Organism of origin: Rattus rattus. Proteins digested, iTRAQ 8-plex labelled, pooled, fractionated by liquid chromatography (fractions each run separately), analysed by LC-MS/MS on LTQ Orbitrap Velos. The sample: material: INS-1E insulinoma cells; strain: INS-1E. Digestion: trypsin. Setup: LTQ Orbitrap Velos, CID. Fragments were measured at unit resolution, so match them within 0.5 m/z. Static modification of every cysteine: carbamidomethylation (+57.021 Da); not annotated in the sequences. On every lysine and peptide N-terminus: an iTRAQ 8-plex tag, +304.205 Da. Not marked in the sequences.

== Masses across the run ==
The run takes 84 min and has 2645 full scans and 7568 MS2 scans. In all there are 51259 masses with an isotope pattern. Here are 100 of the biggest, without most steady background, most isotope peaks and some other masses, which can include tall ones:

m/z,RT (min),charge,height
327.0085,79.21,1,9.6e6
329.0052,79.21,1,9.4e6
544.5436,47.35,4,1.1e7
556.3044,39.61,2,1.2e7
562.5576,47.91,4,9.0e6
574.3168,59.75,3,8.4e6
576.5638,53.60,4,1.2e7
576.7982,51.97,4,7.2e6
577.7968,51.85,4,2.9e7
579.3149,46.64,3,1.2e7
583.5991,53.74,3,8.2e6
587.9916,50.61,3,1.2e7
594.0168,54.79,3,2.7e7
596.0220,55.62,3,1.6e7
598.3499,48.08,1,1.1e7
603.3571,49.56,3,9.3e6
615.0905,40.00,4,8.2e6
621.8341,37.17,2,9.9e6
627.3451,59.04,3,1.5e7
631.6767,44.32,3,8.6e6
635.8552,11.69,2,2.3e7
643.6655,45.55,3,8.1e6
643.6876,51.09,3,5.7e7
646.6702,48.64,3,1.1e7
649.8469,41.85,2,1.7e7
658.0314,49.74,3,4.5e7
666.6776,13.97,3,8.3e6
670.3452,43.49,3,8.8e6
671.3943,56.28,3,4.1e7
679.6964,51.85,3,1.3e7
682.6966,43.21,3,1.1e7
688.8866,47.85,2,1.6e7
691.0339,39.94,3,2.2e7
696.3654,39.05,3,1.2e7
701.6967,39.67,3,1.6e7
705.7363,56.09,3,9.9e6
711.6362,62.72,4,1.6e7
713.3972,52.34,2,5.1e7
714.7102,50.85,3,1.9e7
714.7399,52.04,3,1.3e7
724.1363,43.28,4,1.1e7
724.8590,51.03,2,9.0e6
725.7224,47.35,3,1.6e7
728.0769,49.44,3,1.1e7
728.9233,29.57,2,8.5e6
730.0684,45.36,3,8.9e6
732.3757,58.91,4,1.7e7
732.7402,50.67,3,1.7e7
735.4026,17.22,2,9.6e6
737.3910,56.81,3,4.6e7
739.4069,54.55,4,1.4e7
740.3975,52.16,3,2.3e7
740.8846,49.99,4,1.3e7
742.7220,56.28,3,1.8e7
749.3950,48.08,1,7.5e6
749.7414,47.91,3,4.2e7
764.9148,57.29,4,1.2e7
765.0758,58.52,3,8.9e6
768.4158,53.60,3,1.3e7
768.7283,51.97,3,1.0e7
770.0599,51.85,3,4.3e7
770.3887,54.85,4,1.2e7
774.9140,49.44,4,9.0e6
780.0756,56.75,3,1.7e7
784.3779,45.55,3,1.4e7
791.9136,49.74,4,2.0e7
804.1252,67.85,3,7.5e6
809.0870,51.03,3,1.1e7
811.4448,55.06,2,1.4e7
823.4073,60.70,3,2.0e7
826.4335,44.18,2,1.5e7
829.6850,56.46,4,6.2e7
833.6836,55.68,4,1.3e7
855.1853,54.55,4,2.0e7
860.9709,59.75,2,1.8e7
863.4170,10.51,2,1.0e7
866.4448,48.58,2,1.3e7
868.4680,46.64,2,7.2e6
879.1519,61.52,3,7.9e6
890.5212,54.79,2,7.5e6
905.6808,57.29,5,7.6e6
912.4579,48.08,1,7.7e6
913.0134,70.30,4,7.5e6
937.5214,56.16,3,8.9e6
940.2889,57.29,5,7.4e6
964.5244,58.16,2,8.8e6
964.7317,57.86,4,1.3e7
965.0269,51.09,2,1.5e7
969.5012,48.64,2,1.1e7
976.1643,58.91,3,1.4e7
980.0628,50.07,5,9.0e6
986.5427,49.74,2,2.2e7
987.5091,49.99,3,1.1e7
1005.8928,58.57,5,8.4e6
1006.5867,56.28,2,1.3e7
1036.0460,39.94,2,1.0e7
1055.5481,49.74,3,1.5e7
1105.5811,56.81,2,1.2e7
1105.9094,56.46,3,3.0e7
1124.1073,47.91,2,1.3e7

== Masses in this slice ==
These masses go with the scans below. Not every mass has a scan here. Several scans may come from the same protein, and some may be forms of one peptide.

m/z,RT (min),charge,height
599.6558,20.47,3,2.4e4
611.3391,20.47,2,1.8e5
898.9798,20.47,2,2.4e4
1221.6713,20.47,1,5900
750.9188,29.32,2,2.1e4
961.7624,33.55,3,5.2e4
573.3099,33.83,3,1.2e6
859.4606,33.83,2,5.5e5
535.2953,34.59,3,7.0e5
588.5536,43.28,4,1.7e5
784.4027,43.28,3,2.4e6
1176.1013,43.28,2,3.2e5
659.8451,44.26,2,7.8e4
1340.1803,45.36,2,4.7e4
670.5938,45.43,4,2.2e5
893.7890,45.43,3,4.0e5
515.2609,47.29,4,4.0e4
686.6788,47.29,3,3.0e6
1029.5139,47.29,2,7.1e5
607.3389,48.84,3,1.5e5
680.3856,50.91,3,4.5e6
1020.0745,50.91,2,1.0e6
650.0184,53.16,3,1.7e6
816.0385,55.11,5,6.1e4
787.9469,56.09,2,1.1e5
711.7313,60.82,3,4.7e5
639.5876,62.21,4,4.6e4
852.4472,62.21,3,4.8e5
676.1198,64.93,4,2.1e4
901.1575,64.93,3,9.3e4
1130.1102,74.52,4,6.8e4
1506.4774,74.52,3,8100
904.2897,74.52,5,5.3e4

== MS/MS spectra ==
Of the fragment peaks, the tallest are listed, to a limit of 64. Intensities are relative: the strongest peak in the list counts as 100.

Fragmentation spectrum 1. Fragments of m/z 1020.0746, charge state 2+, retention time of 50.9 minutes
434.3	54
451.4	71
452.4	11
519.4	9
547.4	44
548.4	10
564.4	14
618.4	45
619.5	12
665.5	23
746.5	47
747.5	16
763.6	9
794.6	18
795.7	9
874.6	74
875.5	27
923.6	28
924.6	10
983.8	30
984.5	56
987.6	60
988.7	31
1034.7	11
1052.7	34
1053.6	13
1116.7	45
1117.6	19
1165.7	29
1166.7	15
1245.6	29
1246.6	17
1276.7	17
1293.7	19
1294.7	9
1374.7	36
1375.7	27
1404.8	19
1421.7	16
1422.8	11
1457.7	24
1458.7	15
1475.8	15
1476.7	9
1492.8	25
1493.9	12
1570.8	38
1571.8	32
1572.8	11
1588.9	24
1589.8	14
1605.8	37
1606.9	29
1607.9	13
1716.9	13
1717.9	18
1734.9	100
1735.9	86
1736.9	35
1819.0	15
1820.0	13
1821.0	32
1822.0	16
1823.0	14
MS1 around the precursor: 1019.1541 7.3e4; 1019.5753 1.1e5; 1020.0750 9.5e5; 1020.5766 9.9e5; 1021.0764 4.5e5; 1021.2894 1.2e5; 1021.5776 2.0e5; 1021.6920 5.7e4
Fragment ions:
y1 +K	451.4
y2 +I	564.4
y3 +T	665.5
y4 +E	794.6
y5 +E	923.6
y6 +E	1052.7
y7 +I	1165.7
y8 +Q	1293.7
y9 +Q	1421.7
y10 +A	1492.8
y11 +L	1605.8
b1 +E	434.3
b2 +L	547.4
b3 +A	618.4
b4 +Q	746.5
b5 +Q	874.6
b6 +I	987.6
b7 +E	1116.7
b8 +E	1245.6
b9 +E	1374.7
b10 +T	1475.8
b11 +I	1588.9
y6-H2O	1034.7
y8-NH3	1276.7
y9-NH3	1404.8
b10-H2O	1457.7
b11-H2O	1570.8
a2	519.4
y1 iso1	452.4
b2 iso1	548.4
b3 iso1	619.5
b4 iso1	747.5
y4 iso1	795.7
b5 iso1	875.5
y5 iso1	924.6
b6 iso1	988.7
y6 iso1	1053.6
b7 iso1	1117.6
y7 iso1	1166.7
b8 iso1	1246.6
y8 iso1	1294.7
b9 iso1	1375.7
y9 iso1	1422.8
b10 iso1	1476.7
y10 iso1	1493.9
b11-H2O iso1	1571.8
b11 iso1	1589.8
y11 iso1	1606.9
Assignment: ELAQQIEEETIK
ID confidence: 99%
From: Probable ATP-dependent RNA helicase DDX23 (Ddx23, A6KC96, Rattus norvegicus)

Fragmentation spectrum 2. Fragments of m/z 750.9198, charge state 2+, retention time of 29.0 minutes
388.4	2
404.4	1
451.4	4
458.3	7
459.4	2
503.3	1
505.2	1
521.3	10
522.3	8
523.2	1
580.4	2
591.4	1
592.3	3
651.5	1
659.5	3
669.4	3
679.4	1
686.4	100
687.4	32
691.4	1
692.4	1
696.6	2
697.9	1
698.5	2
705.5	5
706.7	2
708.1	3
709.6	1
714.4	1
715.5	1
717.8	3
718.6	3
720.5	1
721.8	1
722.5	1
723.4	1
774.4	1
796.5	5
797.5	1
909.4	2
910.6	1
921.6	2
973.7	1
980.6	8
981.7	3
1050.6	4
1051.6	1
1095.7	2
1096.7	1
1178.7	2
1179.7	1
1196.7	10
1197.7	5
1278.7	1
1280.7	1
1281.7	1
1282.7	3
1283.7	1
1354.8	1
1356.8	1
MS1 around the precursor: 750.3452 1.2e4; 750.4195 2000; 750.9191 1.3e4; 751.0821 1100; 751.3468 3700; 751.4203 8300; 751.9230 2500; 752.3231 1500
Fragment ions:
y1 +K	451.4
y2 +E	580.4
y4 +SE	796.5
y5 +I	909.4
y6 +A	980.6
y7 +D	1095.7
b2 +TD	521.3
b3 +A	592.3
b4 +I	705.5
b7 +SEE	1050.6
b4 iso1	706.7
y4 iso1	797.5
y5 iso1	910.6
y6 iso1	981.7
b7 iso1	1051.6
y7 iso1	1096.7
Assignment: TDAISEEK
ID confidence: 99%
From: small monomeric GTPase (Sar1a, A0A8I5ZTV6, Rattus norvegicus)

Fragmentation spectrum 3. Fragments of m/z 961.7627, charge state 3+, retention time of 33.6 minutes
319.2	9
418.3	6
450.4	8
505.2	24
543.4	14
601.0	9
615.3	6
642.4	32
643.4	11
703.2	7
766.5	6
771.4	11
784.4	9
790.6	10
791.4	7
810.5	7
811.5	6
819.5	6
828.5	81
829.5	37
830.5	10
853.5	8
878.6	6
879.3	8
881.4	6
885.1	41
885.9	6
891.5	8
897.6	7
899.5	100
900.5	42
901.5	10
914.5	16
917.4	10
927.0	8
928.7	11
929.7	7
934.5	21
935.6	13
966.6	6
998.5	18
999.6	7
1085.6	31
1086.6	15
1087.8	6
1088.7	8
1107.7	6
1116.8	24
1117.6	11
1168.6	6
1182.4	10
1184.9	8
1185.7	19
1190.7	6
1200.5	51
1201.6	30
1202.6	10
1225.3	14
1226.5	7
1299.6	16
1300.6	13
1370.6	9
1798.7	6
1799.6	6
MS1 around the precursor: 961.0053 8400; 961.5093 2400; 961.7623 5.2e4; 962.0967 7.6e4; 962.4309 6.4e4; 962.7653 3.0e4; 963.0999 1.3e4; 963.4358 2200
Fragment ions: -
Assignment: no peptide assigned

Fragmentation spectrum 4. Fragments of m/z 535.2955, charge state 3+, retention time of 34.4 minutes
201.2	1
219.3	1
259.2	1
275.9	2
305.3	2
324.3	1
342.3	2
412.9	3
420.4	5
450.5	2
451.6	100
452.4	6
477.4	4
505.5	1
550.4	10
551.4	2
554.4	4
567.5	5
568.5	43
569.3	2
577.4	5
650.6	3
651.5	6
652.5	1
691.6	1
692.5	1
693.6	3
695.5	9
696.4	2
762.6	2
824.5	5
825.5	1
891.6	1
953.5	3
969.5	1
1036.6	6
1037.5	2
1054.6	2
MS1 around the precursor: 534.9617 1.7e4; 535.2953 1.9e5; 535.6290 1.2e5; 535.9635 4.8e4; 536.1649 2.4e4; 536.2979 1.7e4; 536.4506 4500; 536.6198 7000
Fragment ions:
y1 +K	451.6
y2 +V	550.4
y2++	275.9
y3 +T	651.5
b1 +D	420.4
b2 +F	567.5
b3 +Q	695.5
b4 +E	824.5
b4++	412.9
b5 +E	953.5
b5++	477.4
b6 +T	1054.6
b7++ +V	577.4
b6-H2O	1036.6
b7-H2O++	568.5
y2 iso1	551.4
y3 iso1	652.5
b3 iso1	696.4
b4 iso1	825.5
b6-H2O iso1	1037.5
Assignment: DFQEETVK
ID confidence: 99%
From: La ribonucleoprotein 1, translational regulator (Larp1, A0A8I6GJC3, Rattus norvegicus)

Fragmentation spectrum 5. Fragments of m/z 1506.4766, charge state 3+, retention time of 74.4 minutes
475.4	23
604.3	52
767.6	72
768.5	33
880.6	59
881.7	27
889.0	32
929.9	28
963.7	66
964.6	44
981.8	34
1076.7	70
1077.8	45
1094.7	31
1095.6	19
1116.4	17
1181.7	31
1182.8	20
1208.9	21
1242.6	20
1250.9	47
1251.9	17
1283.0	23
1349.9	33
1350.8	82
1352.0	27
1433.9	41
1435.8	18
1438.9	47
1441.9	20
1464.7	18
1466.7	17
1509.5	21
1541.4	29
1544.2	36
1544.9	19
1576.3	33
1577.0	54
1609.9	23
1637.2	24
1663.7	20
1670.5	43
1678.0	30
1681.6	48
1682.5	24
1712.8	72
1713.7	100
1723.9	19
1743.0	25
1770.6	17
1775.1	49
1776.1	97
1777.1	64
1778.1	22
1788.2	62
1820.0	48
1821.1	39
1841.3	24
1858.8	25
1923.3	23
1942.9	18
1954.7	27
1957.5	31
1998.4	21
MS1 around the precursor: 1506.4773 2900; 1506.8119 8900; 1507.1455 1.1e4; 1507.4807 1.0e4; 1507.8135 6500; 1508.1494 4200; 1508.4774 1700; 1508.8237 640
Fragment ions:
y10	1433.9
y12 +PF	1678.0
y13 +P	1775.1
y20++	1283.0
y26++	1576.3
y29++ +SSV	1712.8
y31++ +TL	1820.0
y33++ +YL	1957.5
b2 +AV	475.4
b3 +E	604.3
b4 +Y	767.6
b5 +L	880.6
b6 +T	981.8
b7 +L	1094.7
b8 +S	1181.7
b11 +SVA	1438.9
b34++	1998.4
b6-H2O	963.7
b7-H2O	1076.7
b10-H2O	1349.9
b14-H2O	1723.9
b4 iso1	768.5
b5 iso1	881.7
b6-H2O iso1	964.6
b7-H2O iso1	1077.8
b7 iso1	1095.6
b8 iso1	1182.8
Assignment: AVEYLTLSSVASTDVLATVLEEM(+15.99)PPFPERESSILAK
ID confidence: 90%
From: AP-2 complex subunit alpha (Ap2a1, A0A8I6A4J2, Rattus norvegicus)

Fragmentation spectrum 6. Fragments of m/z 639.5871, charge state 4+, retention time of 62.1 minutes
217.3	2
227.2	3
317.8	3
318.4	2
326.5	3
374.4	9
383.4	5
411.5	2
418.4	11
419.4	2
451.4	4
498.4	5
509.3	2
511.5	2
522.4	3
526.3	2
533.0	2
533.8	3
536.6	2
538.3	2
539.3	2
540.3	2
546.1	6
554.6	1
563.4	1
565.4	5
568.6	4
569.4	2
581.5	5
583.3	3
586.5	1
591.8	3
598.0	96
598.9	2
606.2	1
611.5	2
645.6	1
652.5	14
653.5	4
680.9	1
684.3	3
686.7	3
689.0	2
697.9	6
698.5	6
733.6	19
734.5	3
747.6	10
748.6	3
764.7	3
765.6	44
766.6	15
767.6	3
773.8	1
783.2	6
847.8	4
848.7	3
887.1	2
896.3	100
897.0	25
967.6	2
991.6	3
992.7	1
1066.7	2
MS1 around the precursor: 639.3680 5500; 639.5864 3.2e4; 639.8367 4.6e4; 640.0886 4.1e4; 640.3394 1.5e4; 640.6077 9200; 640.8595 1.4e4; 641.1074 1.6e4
Fragment ions:
y4	498.4
y12++	697.9
y13++ +A	733.6
y14++ +V	783.2
y16++ +PE	896.3
y16+++	598.0
b1 +L	418.4
b2 +F	565.4
b3 +S	652.5
b4 +I	765.6
b6 +PE	991.6
b4-H2O	747.6
b1 iso1	419.4
b3 iso1	653.5
b4-H2O iso1	748.6
b4 iso1	766.6
b6 iso1	992.7
Assignment: LFSIPEVAEEDAEHGEPLLR
ID confidence: 99%
From: RIMS binding protein 2 (Rimbp2, D4A2L1, Rattus norvegicus)

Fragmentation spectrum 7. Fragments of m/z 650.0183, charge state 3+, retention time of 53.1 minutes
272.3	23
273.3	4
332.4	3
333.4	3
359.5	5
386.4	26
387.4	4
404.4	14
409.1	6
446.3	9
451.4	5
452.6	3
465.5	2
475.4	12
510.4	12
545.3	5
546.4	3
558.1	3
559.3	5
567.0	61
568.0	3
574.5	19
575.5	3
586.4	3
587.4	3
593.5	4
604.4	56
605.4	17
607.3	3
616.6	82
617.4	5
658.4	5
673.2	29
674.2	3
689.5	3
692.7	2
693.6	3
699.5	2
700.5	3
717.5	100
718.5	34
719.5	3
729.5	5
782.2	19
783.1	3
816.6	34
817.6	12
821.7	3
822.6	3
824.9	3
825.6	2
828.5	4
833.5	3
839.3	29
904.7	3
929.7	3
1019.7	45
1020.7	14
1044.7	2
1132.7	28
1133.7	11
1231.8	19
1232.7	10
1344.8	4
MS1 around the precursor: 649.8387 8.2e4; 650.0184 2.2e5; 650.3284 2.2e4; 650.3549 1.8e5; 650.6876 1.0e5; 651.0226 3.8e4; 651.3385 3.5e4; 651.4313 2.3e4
Fragment ions:
y2 +PR	272.3
y3 +N	386.4
y4 +W(+31.99)	604.4
y5 +I	717.5
y6 +V	816.6
y7 +L	929.7
y7++	465.5
y8 +D	1044.7
b1 +V	404.4
b2 +A	475.4
b3 +V	574.5
b6 +GSD	833.5
b7 +A	904.7
b8 +D	1019.7
b8++	510.4
b9 +L	1132.7
b9++	567.0
b10 +V	1231.8
b10++	616.6
b11 +I	1344.8
b11++	673.2
b12++ +W(+31.99)	782.2
b13++ +N	839.3
y4-H2O	586.4
y4-NH3	587.4
y5-H2O	699.5
y3 iso1	387.4
b3 iso1	575.5
y4 iso1	605.4
y6 iso1	817.6
b8 iso1	1020.7
b9 iso1	1133.7
b10 iso1	1232.7
Assignment: VAVGSDADLVIW(+31.99)NPR
ID confidence: 90%
From: Dihydropyrimidinase-related protein 4 (Dpysl4, Q62951, Rattus norvegicus)

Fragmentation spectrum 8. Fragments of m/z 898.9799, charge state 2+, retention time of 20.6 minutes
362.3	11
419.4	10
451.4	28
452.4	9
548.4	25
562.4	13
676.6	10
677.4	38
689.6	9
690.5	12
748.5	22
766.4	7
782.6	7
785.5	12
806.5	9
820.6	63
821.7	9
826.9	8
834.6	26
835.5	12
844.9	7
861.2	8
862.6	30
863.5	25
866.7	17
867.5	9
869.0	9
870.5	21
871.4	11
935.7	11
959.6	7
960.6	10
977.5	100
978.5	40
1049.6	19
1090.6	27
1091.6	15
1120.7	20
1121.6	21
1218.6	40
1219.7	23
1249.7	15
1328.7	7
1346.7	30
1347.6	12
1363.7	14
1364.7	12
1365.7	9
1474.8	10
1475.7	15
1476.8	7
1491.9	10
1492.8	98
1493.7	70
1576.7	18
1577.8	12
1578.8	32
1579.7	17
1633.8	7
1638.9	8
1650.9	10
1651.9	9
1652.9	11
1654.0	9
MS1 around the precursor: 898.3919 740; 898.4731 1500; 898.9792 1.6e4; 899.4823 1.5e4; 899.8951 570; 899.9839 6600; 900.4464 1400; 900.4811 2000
Fragment ions:
y1 +K	451.4
y4 +LQQ	820.6
y5 +D	935.7
y6 +N	1049.6
y7 +A	1120.7
y8 +E	1249.7
b1 +G	362.3
b2 +G	419.4
b3 +E	548.4
b4 +E	677.4
b5 +A	748.5
b6 +N	862.6
b7 +D	977.5
b8 +L	1090.6
b9 +Q	1218.6
b10 +Q	1346.7
y2-NH3	562.4
b7-H2O	959.6
b10-H2O	1328.7
y1 iso1	452.4
y4 iso1	821.7
b7 iso1	978.5
b8 iso1	1091.6
b9 iso1	1219.7
b10 iso1	1347.6
Assignment: GGEEANDLQQK
ID confidence: 99%
From: WIZ zinc finger (Wiz, A0A8I5ZPR7, Rattus norvegicus)

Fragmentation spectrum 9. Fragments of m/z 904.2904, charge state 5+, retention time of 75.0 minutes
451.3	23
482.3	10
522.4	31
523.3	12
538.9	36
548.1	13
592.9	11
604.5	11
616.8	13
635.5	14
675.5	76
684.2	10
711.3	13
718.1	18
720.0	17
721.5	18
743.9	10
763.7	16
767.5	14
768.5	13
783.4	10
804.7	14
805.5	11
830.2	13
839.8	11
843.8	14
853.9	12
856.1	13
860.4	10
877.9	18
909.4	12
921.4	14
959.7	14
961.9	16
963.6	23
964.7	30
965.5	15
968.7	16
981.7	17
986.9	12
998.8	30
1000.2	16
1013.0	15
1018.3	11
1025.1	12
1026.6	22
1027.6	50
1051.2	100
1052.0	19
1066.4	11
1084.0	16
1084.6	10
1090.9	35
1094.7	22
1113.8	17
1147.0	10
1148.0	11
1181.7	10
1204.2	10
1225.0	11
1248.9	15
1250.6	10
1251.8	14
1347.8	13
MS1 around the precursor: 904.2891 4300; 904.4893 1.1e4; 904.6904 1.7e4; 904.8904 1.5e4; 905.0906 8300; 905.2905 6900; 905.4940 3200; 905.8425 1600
The same neutral mass as scan 5, at another charge. Recurring here: that scan's b3, b4, b6, b7 and b8.
Fragment ions:
y1 +K	451.3
y2 +A	522.4
y3 +L	635.5
y12++	839.8
y16++	1090.9
y25+++	1027.6
y26+++ +A	1051.2
b3 +AVE	604.5
b4 +Y	767.5
b6 +LT	981.7
b7 +L	1094.7
b8 +S	1181.7
b6-H2O	963.6
y2 iso1	523.3
Assignment: AVEYLTLSSVASTDVLATVLEEM(+15.99)PPFPERESSILAK
ID confidence: 99%
From: AP-2 complex subunit alpha (Ap2a1, A0A8I6A4J2, Rattus norvegicus)

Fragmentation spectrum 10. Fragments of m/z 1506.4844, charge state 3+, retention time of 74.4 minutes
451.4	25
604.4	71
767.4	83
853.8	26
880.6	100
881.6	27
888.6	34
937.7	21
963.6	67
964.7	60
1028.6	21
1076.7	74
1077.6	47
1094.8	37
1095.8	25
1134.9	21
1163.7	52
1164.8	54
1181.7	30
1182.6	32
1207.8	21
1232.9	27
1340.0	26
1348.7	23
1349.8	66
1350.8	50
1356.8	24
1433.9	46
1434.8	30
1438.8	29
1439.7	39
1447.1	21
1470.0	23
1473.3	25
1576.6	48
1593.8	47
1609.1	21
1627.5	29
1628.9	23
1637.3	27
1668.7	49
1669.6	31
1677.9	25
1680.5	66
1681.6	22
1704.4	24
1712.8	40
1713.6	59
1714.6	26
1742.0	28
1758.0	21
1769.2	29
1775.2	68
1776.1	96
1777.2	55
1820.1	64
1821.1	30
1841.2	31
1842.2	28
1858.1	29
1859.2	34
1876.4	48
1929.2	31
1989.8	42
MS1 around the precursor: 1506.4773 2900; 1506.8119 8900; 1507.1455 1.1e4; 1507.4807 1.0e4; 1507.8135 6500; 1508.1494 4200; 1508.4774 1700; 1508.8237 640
Same neutral mass as scan 9, in a different charge state. The peaks in common include that scan's b3, b4, b7, b8 and y1.
Fragment ions:
y1 +K	451.4
y8	1207.8
y10 +PE	1433.9
y13 +PPF	1775.2
y29++	1712.8
y30++ +L	1769.2
y34+++	1348.7
b3 +AVE	604.4
b4 +Y	767.4
b5 +L	880.6
b7 +TL	1094.8
b8 +S	1181.7
b11 +SVA	1438.8
b14 +STD	1742.0
b15 +V	1841.2
y13-NH3	1758.0
b6-H2O	963.6
b7-H2O	1076.7
b8-H2O	1163.7
b13-H2O	1609.1
b34-H2O++	1989.8
y32++ or b32-H2O++	1876.4
b5 iso1	881.6
b7-H2O iso1	1077.6
b7 iso1	1095.8
y10 iso1	1434.8
Assignment: AVEYLTLSSVASTDVLATVLEEM(+15.99)PPFPERESSILAK
ID confidence: 90%
From: AP-2 complex subunit alpha (Ap2a1, A0A8I6A4J2, Rattus norvegicus)

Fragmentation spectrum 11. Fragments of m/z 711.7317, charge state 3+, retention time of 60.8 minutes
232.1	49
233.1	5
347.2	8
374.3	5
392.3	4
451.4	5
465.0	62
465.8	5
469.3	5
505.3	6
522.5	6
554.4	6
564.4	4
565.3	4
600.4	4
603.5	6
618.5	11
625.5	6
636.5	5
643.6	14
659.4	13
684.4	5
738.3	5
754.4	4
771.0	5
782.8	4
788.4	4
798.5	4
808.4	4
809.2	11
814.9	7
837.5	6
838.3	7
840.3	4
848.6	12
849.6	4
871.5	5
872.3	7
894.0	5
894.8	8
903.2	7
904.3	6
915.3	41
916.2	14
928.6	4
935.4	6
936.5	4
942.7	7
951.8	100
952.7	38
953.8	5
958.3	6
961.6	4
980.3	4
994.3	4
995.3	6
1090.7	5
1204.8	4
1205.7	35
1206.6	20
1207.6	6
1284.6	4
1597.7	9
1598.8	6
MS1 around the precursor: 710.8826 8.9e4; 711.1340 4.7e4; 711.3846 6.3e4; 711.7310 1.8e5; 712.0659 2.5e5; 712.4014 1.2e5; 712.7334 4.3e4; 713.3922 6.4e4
Fragment ions:
y2 +GR	232.1
y3 +N(+0.98)	347.2
y6 +AQI	659.4
y8 +LR	928.6
y8++	465.0
y9++ +D	522.5
y11++ +IE	643.6
y14++ +LTE	814.9
y15++ +L	871.5
b1 +S	392.3
b2 +L	505.3
b3 +L	618.5
b5 +TE	848.6
b6 +I	961.6
b7 +E	1090.7
b8 +D	1205.7
b8++	603.5
b12++	837.5
b13++ +I	894.0
b14++ +N(+0.98)	951.8
b15++ +G	980.3
y7-NH3	798.5
b3-H2O	600.4
b5 iso1	849.6
b8 iso1	1206.6
Assignment: SLLTEIEDLRAQIN(+0.98)GR
ID confidence: 99%
From: A-kinase anchoring protein 9 (Akap9, A0A0G2K548, Rattus norvegicus)

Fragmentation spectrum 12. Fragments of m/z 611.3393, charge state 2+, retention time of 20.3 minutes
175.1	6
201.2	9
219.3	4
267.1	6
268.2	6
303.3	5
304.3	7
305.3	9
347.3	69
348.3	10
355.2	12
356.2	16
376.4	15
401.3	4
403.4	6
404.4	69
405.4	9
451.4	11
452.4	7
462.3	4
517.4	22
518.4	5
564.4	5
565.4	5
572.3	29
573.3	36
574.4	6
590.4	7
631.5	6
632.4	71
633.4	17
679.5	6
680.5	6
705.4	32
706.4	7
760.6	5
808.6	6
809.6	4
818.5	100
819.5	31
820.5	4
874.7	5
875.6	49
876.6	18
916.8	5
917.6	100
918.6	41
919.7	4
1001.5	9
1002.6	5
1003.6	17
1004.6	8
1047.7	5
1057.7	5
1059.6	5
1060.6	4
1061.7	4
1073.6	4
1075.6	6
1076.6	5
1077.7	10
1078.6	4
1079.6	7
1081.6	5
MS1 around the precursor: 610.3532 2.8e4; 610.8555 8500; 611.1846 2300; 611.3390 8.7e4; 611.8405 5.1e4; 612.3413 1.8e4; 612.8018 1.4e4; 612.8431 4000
Fragment ions:
y1 +R	175.1
y3 +TA	347.3
y4 +D	462.3
y5 +Q	590.4
y6 +D	705.4
y7 +I	818.5
b1 +V	404.4
b2 +I	517.4
b3 +D	632.4
b4 +Q	760.6
b5 +D	875.6
b7 +TA	1047.7
y5-H2O	572.3
y5-NH3	573.3
a1	376.4
b1 iso1	405.4
b2 iso1	518.4
y5-NH3 iso1	574.4
b3 iso1	633.4
y6 iso1	706.4
y7 iso1	819.5
b5 iso1	876.6
Assignment: VIDQDTAR
ID confidence: 99%
From: hyaluronoglucosaminidase (Cemip2, A0A0G2JZA7, Rattus norvegicus)

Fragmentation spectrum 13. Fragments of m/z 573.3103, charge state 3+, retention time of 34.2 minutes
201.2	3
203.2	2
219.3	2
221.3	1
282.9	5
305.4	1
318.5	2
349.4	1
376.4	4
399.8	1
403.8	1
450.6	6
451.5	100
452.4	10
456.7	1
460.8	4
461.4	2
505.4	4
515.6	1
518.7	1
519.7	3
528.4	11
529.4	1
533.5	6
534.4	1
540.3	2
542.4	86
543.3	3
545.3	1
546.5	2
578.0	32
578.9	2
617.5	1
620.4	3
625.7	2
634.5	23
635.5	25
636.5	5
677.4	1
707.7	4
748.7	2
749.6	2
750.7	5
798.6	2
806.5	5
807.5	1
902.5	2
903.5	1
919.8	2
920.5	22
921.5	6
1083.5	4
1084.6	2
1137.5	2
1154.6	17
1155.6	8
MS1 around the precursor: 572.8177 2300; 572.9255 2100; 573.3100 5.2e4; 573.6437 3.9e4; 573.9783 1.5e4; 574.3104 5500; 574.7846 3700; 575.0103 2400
Fragment ions:
y1 +K	451.5
y2++ +I	282.9
y3 +A	635.5
b1 +A	376.4
b2 +E	505.4
b3 +D	620.4
b5 +GE	806.5
b6 +N	920.5
b6++	460.8
b7 +Y	1083.5
b7++	542.4
b8 +A	1154.6
b8++	578.0
b9++ +I	634.5
y2-H2O	546.5
b7-H2O++	533.5
b8-NH3	1137.5
y1 iso1	452.4
y3 iso1	636.5
b5 iso1	807.5
b6 iso1	921.5
b7 iso1	1084.6
b8 iso1	1155.6
Assignment: AEDGENYAIK
ID confidence: 99%
From: Tubulin-specific chaperone A (Tbca, Q6PEC1, Rattus norvegicus)

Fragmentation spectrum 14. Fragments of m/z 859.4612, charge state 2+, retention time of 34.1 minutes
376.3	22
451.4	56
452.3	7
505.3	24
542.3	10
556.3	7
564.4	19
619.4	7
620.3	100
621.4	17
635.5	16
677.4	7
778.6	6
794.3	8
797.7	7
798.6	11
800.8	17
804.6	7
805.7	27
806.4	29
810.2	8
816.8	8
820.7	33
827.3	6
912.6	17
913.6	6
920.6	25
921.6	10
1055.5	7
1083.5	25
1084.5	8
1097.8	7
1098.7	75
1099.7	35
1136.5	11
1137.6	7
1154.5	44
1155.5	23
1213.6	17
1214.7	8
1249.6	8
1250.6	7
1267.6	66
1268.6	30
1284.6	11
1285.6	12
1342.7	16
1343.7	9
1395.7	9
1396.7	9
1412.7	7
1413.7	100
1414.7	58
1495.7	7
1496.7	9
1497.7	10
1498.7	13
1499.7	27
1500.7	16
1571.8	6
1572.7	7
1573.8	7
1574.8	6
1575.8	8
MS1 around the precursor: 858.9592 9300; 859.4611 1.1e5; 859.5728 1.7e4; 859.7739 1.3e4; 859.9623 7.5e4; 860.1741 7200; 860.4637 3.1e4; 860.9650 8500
The same neutral mass as scan 13, in a different charge state and at about the same time. The peaks in common include that scan's b2, b3, b5, b6, b7, b8, y1 and y3.
Fragment ions:
y1 +K	451.4
y2 +I	564.4
y3 +A	635.5
y4 +Y	798.6
y5 +N	912.6
y7 +GE	1098.7
y8 +D	1213.6
y9 +E	1342.7
b1 +A	376.3
b2 +E	505.3
b3 +D	620.3
b4 +G	677.4
b5 +E	806.4
b6 +N	920.6
b7 +Y	1083.5
b8 +A	1154.5
b9 +I	1267.6
b8-H2O	1136.5
b9-H2O	1249.6
a7	1055.5
y1 iso1	452.3
b3 iso1	621.4
y5 iso1	913.6
b6 iso1	921.6
b7 iso1	1084.5
y7 iso1	1099.7
b8 iso1	1155.5
y8 iso1	1214.7
b9 iso1	1268.6
y9 iso1	1343.7
Assignment: AEDGENYAIK
ID confidence: 99%
From: Tubulin-specific chaperone A (Tbca, Q6PEC1, Rattus norvegicus)

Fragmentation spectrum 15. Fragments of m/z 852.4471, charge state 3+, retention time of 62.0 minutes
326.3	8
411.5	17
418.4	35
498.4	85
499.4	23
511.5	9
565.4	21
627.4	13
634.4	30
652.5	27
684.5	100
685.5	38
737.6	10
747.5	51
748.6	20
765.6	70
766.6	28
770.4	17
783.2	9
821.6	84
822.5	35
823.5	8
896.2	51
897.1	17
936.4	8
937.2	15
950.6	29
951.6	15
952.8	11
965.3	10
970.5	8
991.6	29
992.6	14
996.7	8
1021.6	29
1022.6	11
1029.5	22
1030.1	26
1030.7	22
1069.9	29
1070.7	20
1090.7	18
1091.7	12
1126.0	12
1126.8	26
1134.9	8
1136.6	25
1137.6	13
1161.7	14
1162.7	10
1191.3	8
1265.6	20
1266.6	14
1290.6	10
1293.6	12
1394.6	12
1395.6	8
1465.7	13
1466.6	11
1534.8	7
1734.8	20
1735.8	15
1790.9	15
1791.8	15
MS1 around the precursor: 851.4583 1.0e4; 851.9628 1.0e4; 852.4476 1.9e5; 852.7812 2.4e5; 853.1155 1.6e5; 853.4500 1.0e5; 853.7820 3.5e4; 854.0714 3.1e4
Same neutral mass as scan 6, in a different charge state and at about the same time. The peaks in common include that scan's b1, b2, b3, b4, b6, y4, y14++ and y16++.
Fragment ions:
y4	498.4
y5 +E	627.4
y6 +G	684.5
y7 +H	821.6
y7++	411.5
y8 +E	950.6
y9 +A	1021.6
y9++	511.5
y10 +D	1136.6
y11 +E	1265.6
y12 +E	1394.6
y13 +A	1465.7
y14++ +V	783.2
y16 +PE	1790.9
y16++	896.2
y19++ +FSI	1069.9
b1 +L	418.4
b2 +F	565.4
b3 +S	652.5
b4 +I	765.6
b6 +PE	991.6
b7 +V	1090.7
b8 +A	1161.7
b11 +EED	1534.8
b13 +AE	1734.8
b14++ +H	936.4
b15++ +G	965.3
b16++ +E	1029.5
b18++ +PL	1134.9
b19++ +L	1191.3
b3-H2O	634.4
b4-H2O	747.5
a4	737.6
y4 iso1	499.4
y6 iso1	685.5
b4-H2O iso1	748.6
b4 iso1	766.6
y7 iso1	822.5
y8 iso1	951.6
b6 iso1	992.6
y9 iso1	1022.6
b7 iso1	1091.7
y10 iso1	1137.6
b8 iso1	1162.7
y11 iso1	1266.6
y12 iso1	1395.6
y13 iso1	1466.6
b13 iso1	1735.8
y16 iso1	1791.8
Assignment: LFSIPEVAEEDAEHGEPLLR
ID confidence: 99%
From: RIMS binding protein 2 (Rimbp2, D4A2L1, Rattus norvegicus)

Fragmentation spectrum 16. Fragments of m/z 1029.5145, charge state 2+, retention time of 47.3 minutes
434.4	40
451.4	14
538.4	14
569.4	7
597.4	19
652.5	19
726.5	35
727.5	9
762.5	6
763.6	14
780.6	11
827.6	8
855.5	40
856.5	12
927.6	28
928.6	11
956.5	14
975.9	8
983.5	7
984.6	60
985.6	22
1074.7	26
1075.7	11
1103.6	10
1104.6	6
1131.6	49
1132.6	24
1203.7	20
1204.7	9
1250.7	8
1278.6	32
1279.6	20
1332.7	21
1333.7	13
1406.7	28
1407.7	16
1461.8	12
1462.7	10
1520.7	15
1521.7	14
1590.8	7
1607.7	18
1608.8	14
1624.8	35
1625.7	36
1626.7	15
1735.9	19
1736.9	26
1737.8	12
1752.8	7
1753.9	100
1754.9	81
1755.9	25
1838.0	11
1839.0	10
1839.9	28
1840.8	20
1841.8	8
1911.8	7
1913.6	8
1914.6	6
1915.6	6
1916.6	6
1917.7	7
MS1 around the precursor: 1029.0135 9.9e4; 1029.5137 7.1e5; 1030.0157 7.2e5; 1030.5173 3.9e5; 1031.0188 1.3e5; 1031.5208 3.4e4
Fragment ions:
y1 +K	451.4
y2 +S	538.4
y3 +N	652.5
y4 +Q	780.6
y5 +F	927.6
y6 +F	1074.7
y7 +E	1203.7
y8 +E	1332.7
y9 +E	1461.8
y10 +Y	1624.8
b1 +E	434.4
b2 +Y	597.4
b3 +E	726.5
b4 +E	855.5
b5 +E	984.6
b6 +F	1131.6
b7 +F	1278.6
b8 +Q	1406.7
b9 +N	1520.7
b10 +S	1607.7
y4-H2O	762.5
y4-NH3	763.6
b10-NH3	1590.8
a2	569.4
a4	827.6
a6	1103.6
a7	1250.7
b3 iso1	727.5
b4 iso1	856.5
y5 iso1	928.6
b5 iso1	985.6
y6 iso1	1075.7
b6 iso1	1132.6
y7 iso1	1204.7
b7 iso1	1279.6
y8 iso1	1333.7
b8 iso1	1407.7
y9 iso1	1462.7
b9 iso1	1521.7
b10 iso1	1608.8
y10 iso1	1625.7
Assignment: EYEEEFFQNSK
ID confidence: 99%
From: Dynamin-like GTPase OPA1, mitochondrial (Opa1, Q2TA68, Rattus norvegicus)

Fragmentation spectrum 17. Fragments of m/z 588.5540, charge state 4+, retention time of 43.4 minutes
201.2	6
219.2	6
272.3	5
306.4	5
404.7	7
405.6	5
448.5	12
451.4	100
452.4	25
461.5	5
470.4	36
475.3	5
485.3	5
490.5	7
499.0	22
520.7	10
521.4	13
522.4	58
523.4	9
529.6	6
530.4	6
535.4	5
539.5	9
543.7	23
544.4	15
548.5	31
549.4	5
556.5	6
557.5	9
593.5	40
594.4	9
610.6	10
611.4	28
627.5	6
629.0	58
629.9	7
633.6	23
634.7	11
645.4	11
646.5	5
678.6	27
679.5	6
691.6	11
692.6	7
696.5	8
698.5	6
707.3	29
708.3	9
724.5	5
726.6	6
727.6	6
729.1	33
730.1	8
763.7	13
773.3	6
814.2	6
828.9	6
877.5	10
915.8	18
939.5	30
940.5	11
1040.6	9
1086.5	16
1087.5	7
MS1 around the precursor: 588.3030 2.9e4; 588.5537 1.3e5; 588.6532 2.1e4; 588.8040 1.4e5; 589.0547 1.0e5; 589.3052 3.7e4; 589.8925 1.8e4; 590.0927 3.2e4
Fragment ions:
y1 +K	451.4
y2 +A	522.4
y3 +A	593.5
y6++ +STN	448.5
y7++ +T	499.0
y8++ +V	548.5
y10++ +VA	633.6
y11++ +F	707.3
b3 +M(+15.99)DE	696.5
b5 +NE	939.5
b5++	470.4
b6 +F	1086.5
b8++ +VA	629.0
b9++ +V	678.6
b10++ +T	729.1
b14++	915.8
y6-H2O	877.5
y8-H2O++	539.5
b11-H2O++	763.7
y1 iso1	452.4
y2 iso1	523.4
y3 iso1	594.4
b5 iso1	940.5
b6 iso1	1087.5
Assignment: M(+15.99)DENEFVAVTSTNAAK
ID confidence: 99%
From: Dihydropyrimidinase-related protein 4 (Dpysl4, Q62951, Rattus norvegicus)

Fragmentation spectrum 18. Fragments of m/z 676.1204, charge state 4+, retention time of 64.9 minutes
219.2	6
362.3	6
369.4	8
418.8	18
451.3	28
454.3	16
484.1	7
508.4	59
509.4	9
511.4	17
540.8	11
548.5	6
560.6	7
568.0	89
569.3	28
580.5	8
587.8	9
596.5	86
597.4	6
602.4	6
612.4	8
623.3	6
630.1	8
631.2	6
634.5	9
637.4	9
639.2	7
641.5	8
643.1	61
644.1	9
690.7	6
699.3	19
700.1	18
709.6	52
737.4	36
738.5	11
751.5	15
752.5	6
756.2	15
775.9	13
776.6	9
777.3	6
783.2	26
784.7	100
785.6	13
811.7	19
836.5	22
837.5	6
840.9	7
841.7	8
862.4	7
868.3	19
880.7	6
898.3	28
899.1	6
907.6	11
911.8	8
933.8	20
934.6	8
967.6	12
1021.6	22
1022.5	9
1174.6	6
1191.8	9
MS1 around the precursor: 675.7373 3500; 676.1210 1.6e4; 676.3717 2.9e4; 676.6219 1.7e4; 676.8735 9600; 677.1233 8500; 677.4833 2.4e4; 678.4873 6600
Fragment ions:
y1 +K	451.3
y2 +G	508.4
y3 +E	637.4
y4 +N	751.5
y6 +SE	967.6
y7++ +L	540.8
y8++ +G	569.3
y9++ +F	643.1
y10++ +L	699.3
y11++ +L	756.2
y12++ +G	784.7
y13++ +L	840.9
y14++ +N	898.3
y15++ +A	933.8
b1 +G	362.3
b4 +PYD	737.4
b5 +V	836.5
b5++	418.8
b6 +A	907.6
b6++	454.3
b7 +N	1021.6
b7++	511.4
b8++ +L	568.0
b9 +G	1191.8
b9++	596.5
b11++ +LL	709.6
b12++ +F	783.2
b13++ +G	811.7
b14++ +L	868.3
b15++ +S	911.8
y5-H2O	862.4
b9-NH3	1174.6
y2 iso1	509.4
b4 iso1	738.5
y4 iso1	752.5
b5 iso1	837.5
b7 iso1	1022.5
Assignment: GPYDVANLGLLFGLSENEGK
ID confidence: 99%
From: Ribonuclease P/MRP subunit p30 (Rpp30, A0A8I6AG83, Rattus norvegicus)

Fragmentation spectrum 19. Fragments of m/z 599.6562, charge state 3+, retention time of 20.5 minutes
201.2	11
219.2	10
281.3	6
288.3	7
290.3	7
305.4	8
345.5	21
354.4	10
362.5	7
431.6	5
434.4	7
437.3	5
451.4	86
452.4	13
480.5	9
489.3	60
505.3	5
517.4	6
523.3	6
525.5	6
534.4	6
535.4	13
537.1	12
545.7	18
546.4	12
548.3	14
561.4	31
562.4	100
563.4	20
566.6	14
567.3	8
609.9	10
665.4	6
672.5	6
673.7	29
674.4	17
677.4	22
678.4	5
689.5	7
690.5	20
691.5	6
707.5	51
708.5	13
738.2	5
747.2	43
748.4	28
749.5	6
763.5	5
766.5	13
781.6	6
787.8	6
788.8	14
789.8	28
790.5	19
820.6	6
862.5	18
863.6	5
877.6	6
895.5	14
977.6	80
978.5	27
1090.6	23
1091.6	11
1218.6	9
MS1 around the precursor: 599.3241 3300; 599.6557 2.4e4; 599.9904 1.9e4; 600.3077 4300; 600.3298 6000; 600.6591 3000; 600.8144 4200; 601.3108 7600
The same neutral mass as scan 8, in a different charge state and at about the same time. The peaks in common include that scan's b4, b5, b6, b7, b8, b9, y1 and y4.
Fragment ions:
y1 +K	451.4
y2++ +Q	290.3
y3 +Q	707.5
y3++	354.4
y4 +L	820.6
y6++ +ND	525.5
b3 +GGE	548.3
b4 +E	677.4
b5 +A	748.4
b6 +N	862.5
b7 +D	977.6
b7++	489.3
b8 +L	1090.6
b8++	545.7
b9 +Q	1218.6
b9++	609.9
y1-NH3	434.4
y2-NH3	562.4
y3-H2O	689.5
b7-H2O++	480.5
b8-H2O++	537.1
y1 iso1	452.4
y2-NH3 iso1	563.4
b4 iso1	678.4
y3 iso1	708.5
b5 iso1	749.5
b6 iso1	863.6
b7 iso1	978.5
b8 iso1	1091.6
Assignment: GGEEANDLQQK
ID confidence: 99%
From: WIZ zinc finger (Wiz, A0A8I5ZPR7, Rattus norvegicus)

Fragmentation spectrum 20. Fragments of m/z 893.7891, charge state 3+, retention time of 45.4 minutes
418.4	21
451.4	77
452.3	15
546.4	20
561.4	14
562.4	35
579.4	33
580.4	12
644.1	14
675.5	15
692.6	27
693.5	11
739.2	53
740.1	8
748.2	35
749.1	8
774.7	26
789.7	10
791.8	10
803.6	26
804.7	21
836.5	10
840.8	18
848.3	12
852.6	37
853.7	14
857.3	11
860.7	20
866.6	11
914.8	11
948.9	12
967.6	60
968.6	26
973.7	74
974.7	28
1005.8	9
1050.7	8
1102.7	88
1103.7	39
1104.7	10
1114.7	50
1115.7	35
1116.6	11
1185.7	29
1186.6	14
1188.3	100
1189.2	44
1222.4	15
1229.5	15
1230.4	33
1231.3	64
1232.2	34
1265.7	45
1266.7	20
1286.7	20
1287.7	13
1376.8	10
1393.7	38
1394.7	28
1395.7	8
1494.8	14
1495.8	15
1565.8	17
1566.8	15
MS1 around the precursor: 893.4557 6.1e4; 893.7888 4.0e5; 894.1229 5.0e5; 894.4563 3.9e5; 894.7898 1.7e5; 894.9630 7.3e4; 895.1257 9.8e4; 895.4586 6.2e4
Fragment ions:
y1 +K	451.4
y2 +Q	579.4
y3 +L	692.6
y4 +C	852.6
y5 +D	967.6
y6 +M(+15.99)	1114.7
y7 +A	1185.7
y8 +T	1286.7
y8++	644.1
y10++ +YQ	789.7
b1 +I	418.4
b2 +Q	546.4
b3 +E	675.5
b4 +Q	803.6
b5 +G	860.7
b6 +I	973.7
b7 +E	1102.7
b8 +Y	1265.7
b9 +Q	1393.7
b10 +T	1494.8
b10++	748.2
b11 +A	1565.8
b12++ +M(+15.99)	857.3
b13++ +D	914.8
y2-H2O	561.4
y2-NH3	562.4
b9-NH3	1376.8
b10-H2O++	739.2
b11-H2O++	774.7
y1 iso1	452.3
y2 iso1	580.4
y3 iso1	693.5
y4 iso1	853.7
y5 iso1	968.6
b6 iso1	974.7
b7 iso1	1103.7
y6 iso1	1115.7
y7 iso1	1186.6
b8 iso1	1266.7
y8 iso1	1287.7
b9 iso1	1394.7
b10 iso1	1495.8
b11 iso1	1566.8
Assignment: IQEQGIEYQTAM(+15.99)DCLQK
ID confidence: 99%
From: A-kinase anchoring protein 9 (Akap9, A0A0G2K548, Rattus norvegicus)

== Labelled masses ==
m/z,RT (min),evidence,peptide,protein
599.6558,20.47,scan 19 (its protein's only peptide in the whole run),GGEEANDLQQK,Wiz (rests on one peptide)
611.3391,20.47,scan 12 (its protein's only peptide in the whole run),VIDQDTAR,Cemip2 (rests on one peptide)
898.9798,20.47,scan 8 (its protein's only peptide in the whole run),GGEEANDLQQK,Wiz (rests on one peptide)
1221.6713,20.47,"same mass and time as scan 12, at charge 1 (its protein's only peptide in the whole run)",VIDQDTAR,Cemip2 (rests on one peptide)
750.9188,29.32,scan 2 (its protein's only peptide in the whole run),TDAISEEK,Sar1a (rests on one peptide)
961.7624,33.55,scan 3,unlabelled,-
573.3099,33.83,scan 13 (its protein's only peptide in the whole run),AEDGENYAIK,Tbca (rests on one peptide)
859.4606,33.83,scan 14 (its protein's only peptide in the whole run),AEDGENYAIK,Tbca (rests on one peptide)
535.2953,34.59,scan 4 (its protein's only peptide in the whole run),DFQEETVK,Larp1 (rests on one peptide)
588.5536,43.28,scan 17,M(+15.99)DENEFVAVTSTNAAK,Dpysl4
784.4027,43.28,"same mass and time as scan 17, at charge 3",M(+15.99)DENEFVAVTSTNAAK,Dpysl4
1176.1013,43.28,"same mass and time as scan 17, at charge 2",M(+15.99)DENEFVAVTSTNAAK,Dpysl4
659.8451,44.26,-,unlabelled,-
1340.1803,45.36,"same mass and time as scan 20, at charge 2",IQEQGIEYQTAM(+15.99)DCLQK,Akap9
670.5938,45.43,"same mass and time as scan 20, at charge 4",IQEQGIEYQTAM(+15.99)DCLQK,Akap9
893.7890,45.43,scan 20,IQEQGIEYQTAM(+15.99)DCLQK,Akap9
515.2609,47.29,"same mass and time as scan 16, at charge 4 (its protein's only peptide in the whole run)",EYEEEFFQNSK,Opa1 (rests on one peptide)
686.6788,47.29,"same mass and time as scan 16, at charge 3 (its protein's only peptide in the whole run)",EYEEEFFQNSK,Opa1 (rests on one peptide)
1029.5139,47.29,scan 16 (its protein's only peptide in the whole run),EYEEEFFQNSK,Opa1 (rests on one peptide)
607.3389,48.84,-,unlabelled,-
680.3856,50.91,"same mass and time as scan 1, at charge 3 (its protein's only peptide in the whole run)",ELAQQIEEETIK,Ddx23 (rests on one peptide)
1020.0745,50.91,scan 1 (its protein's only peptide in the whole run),ELAQQIEEETIK,Ddx23 (rests on one peptide)
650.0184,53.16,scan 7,VAVGSDADLVIW(+31.99)NPR,Dpysl4
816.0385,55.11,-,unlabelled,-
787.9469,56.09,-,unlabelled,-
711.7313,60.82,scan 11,SLLTEIEDLRAQIN(+0.98)GR,Akap9
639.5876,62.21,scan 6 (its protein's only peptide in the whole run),LFSIPEVAEEDAEHGEPLLR,Rimbp2 (rests on one peptide)
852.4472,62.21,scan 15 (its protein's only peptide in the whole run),LFSIPEVAEEDAEHGEPLLR,Rimbp2 (rests on one peptide)
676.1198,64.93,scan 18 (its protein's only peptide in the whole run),GPYDVANLGLLFGLSENEGK,Rpp30 (rests on one peptide)
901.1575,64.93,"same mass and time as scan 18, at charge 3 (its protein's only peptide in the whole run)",GPYDVANLGLLFGLSENEGK,Rpp30 (rests on one peptide)
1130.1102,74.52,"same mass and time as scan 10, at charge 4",AVEYLTLSSVASTDVLATVLEEM(+15.99)PPFPERESSILAK,Ap2a1
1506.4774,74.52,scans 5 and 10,AVEYLTLSSVASTDVLATVLEEM(+15.99)PPFPERESSILAK,Ap2a1
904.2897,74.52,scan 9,AVEYLTLSSVASTDVLATVLEEM(+15.99)PPFPERESSILAK,Ap2a1

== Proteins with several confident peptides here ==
- Scans 7 and 17: 2 peptides of Dihydropyrimidinase-related protein 4 (Dpysl4, Q62951, Rattus norvegicus). These scans cover residues 367-382 and 393-407 of its 564 residues.
- Scans 11 and 20: 2 peptides of A-kinase anchoring protein 9 (Akap9, A0A0G2K548, Rattus norvegicus). These scans cover residues 3011-3027 and 3032-3047 of its 3847 residues.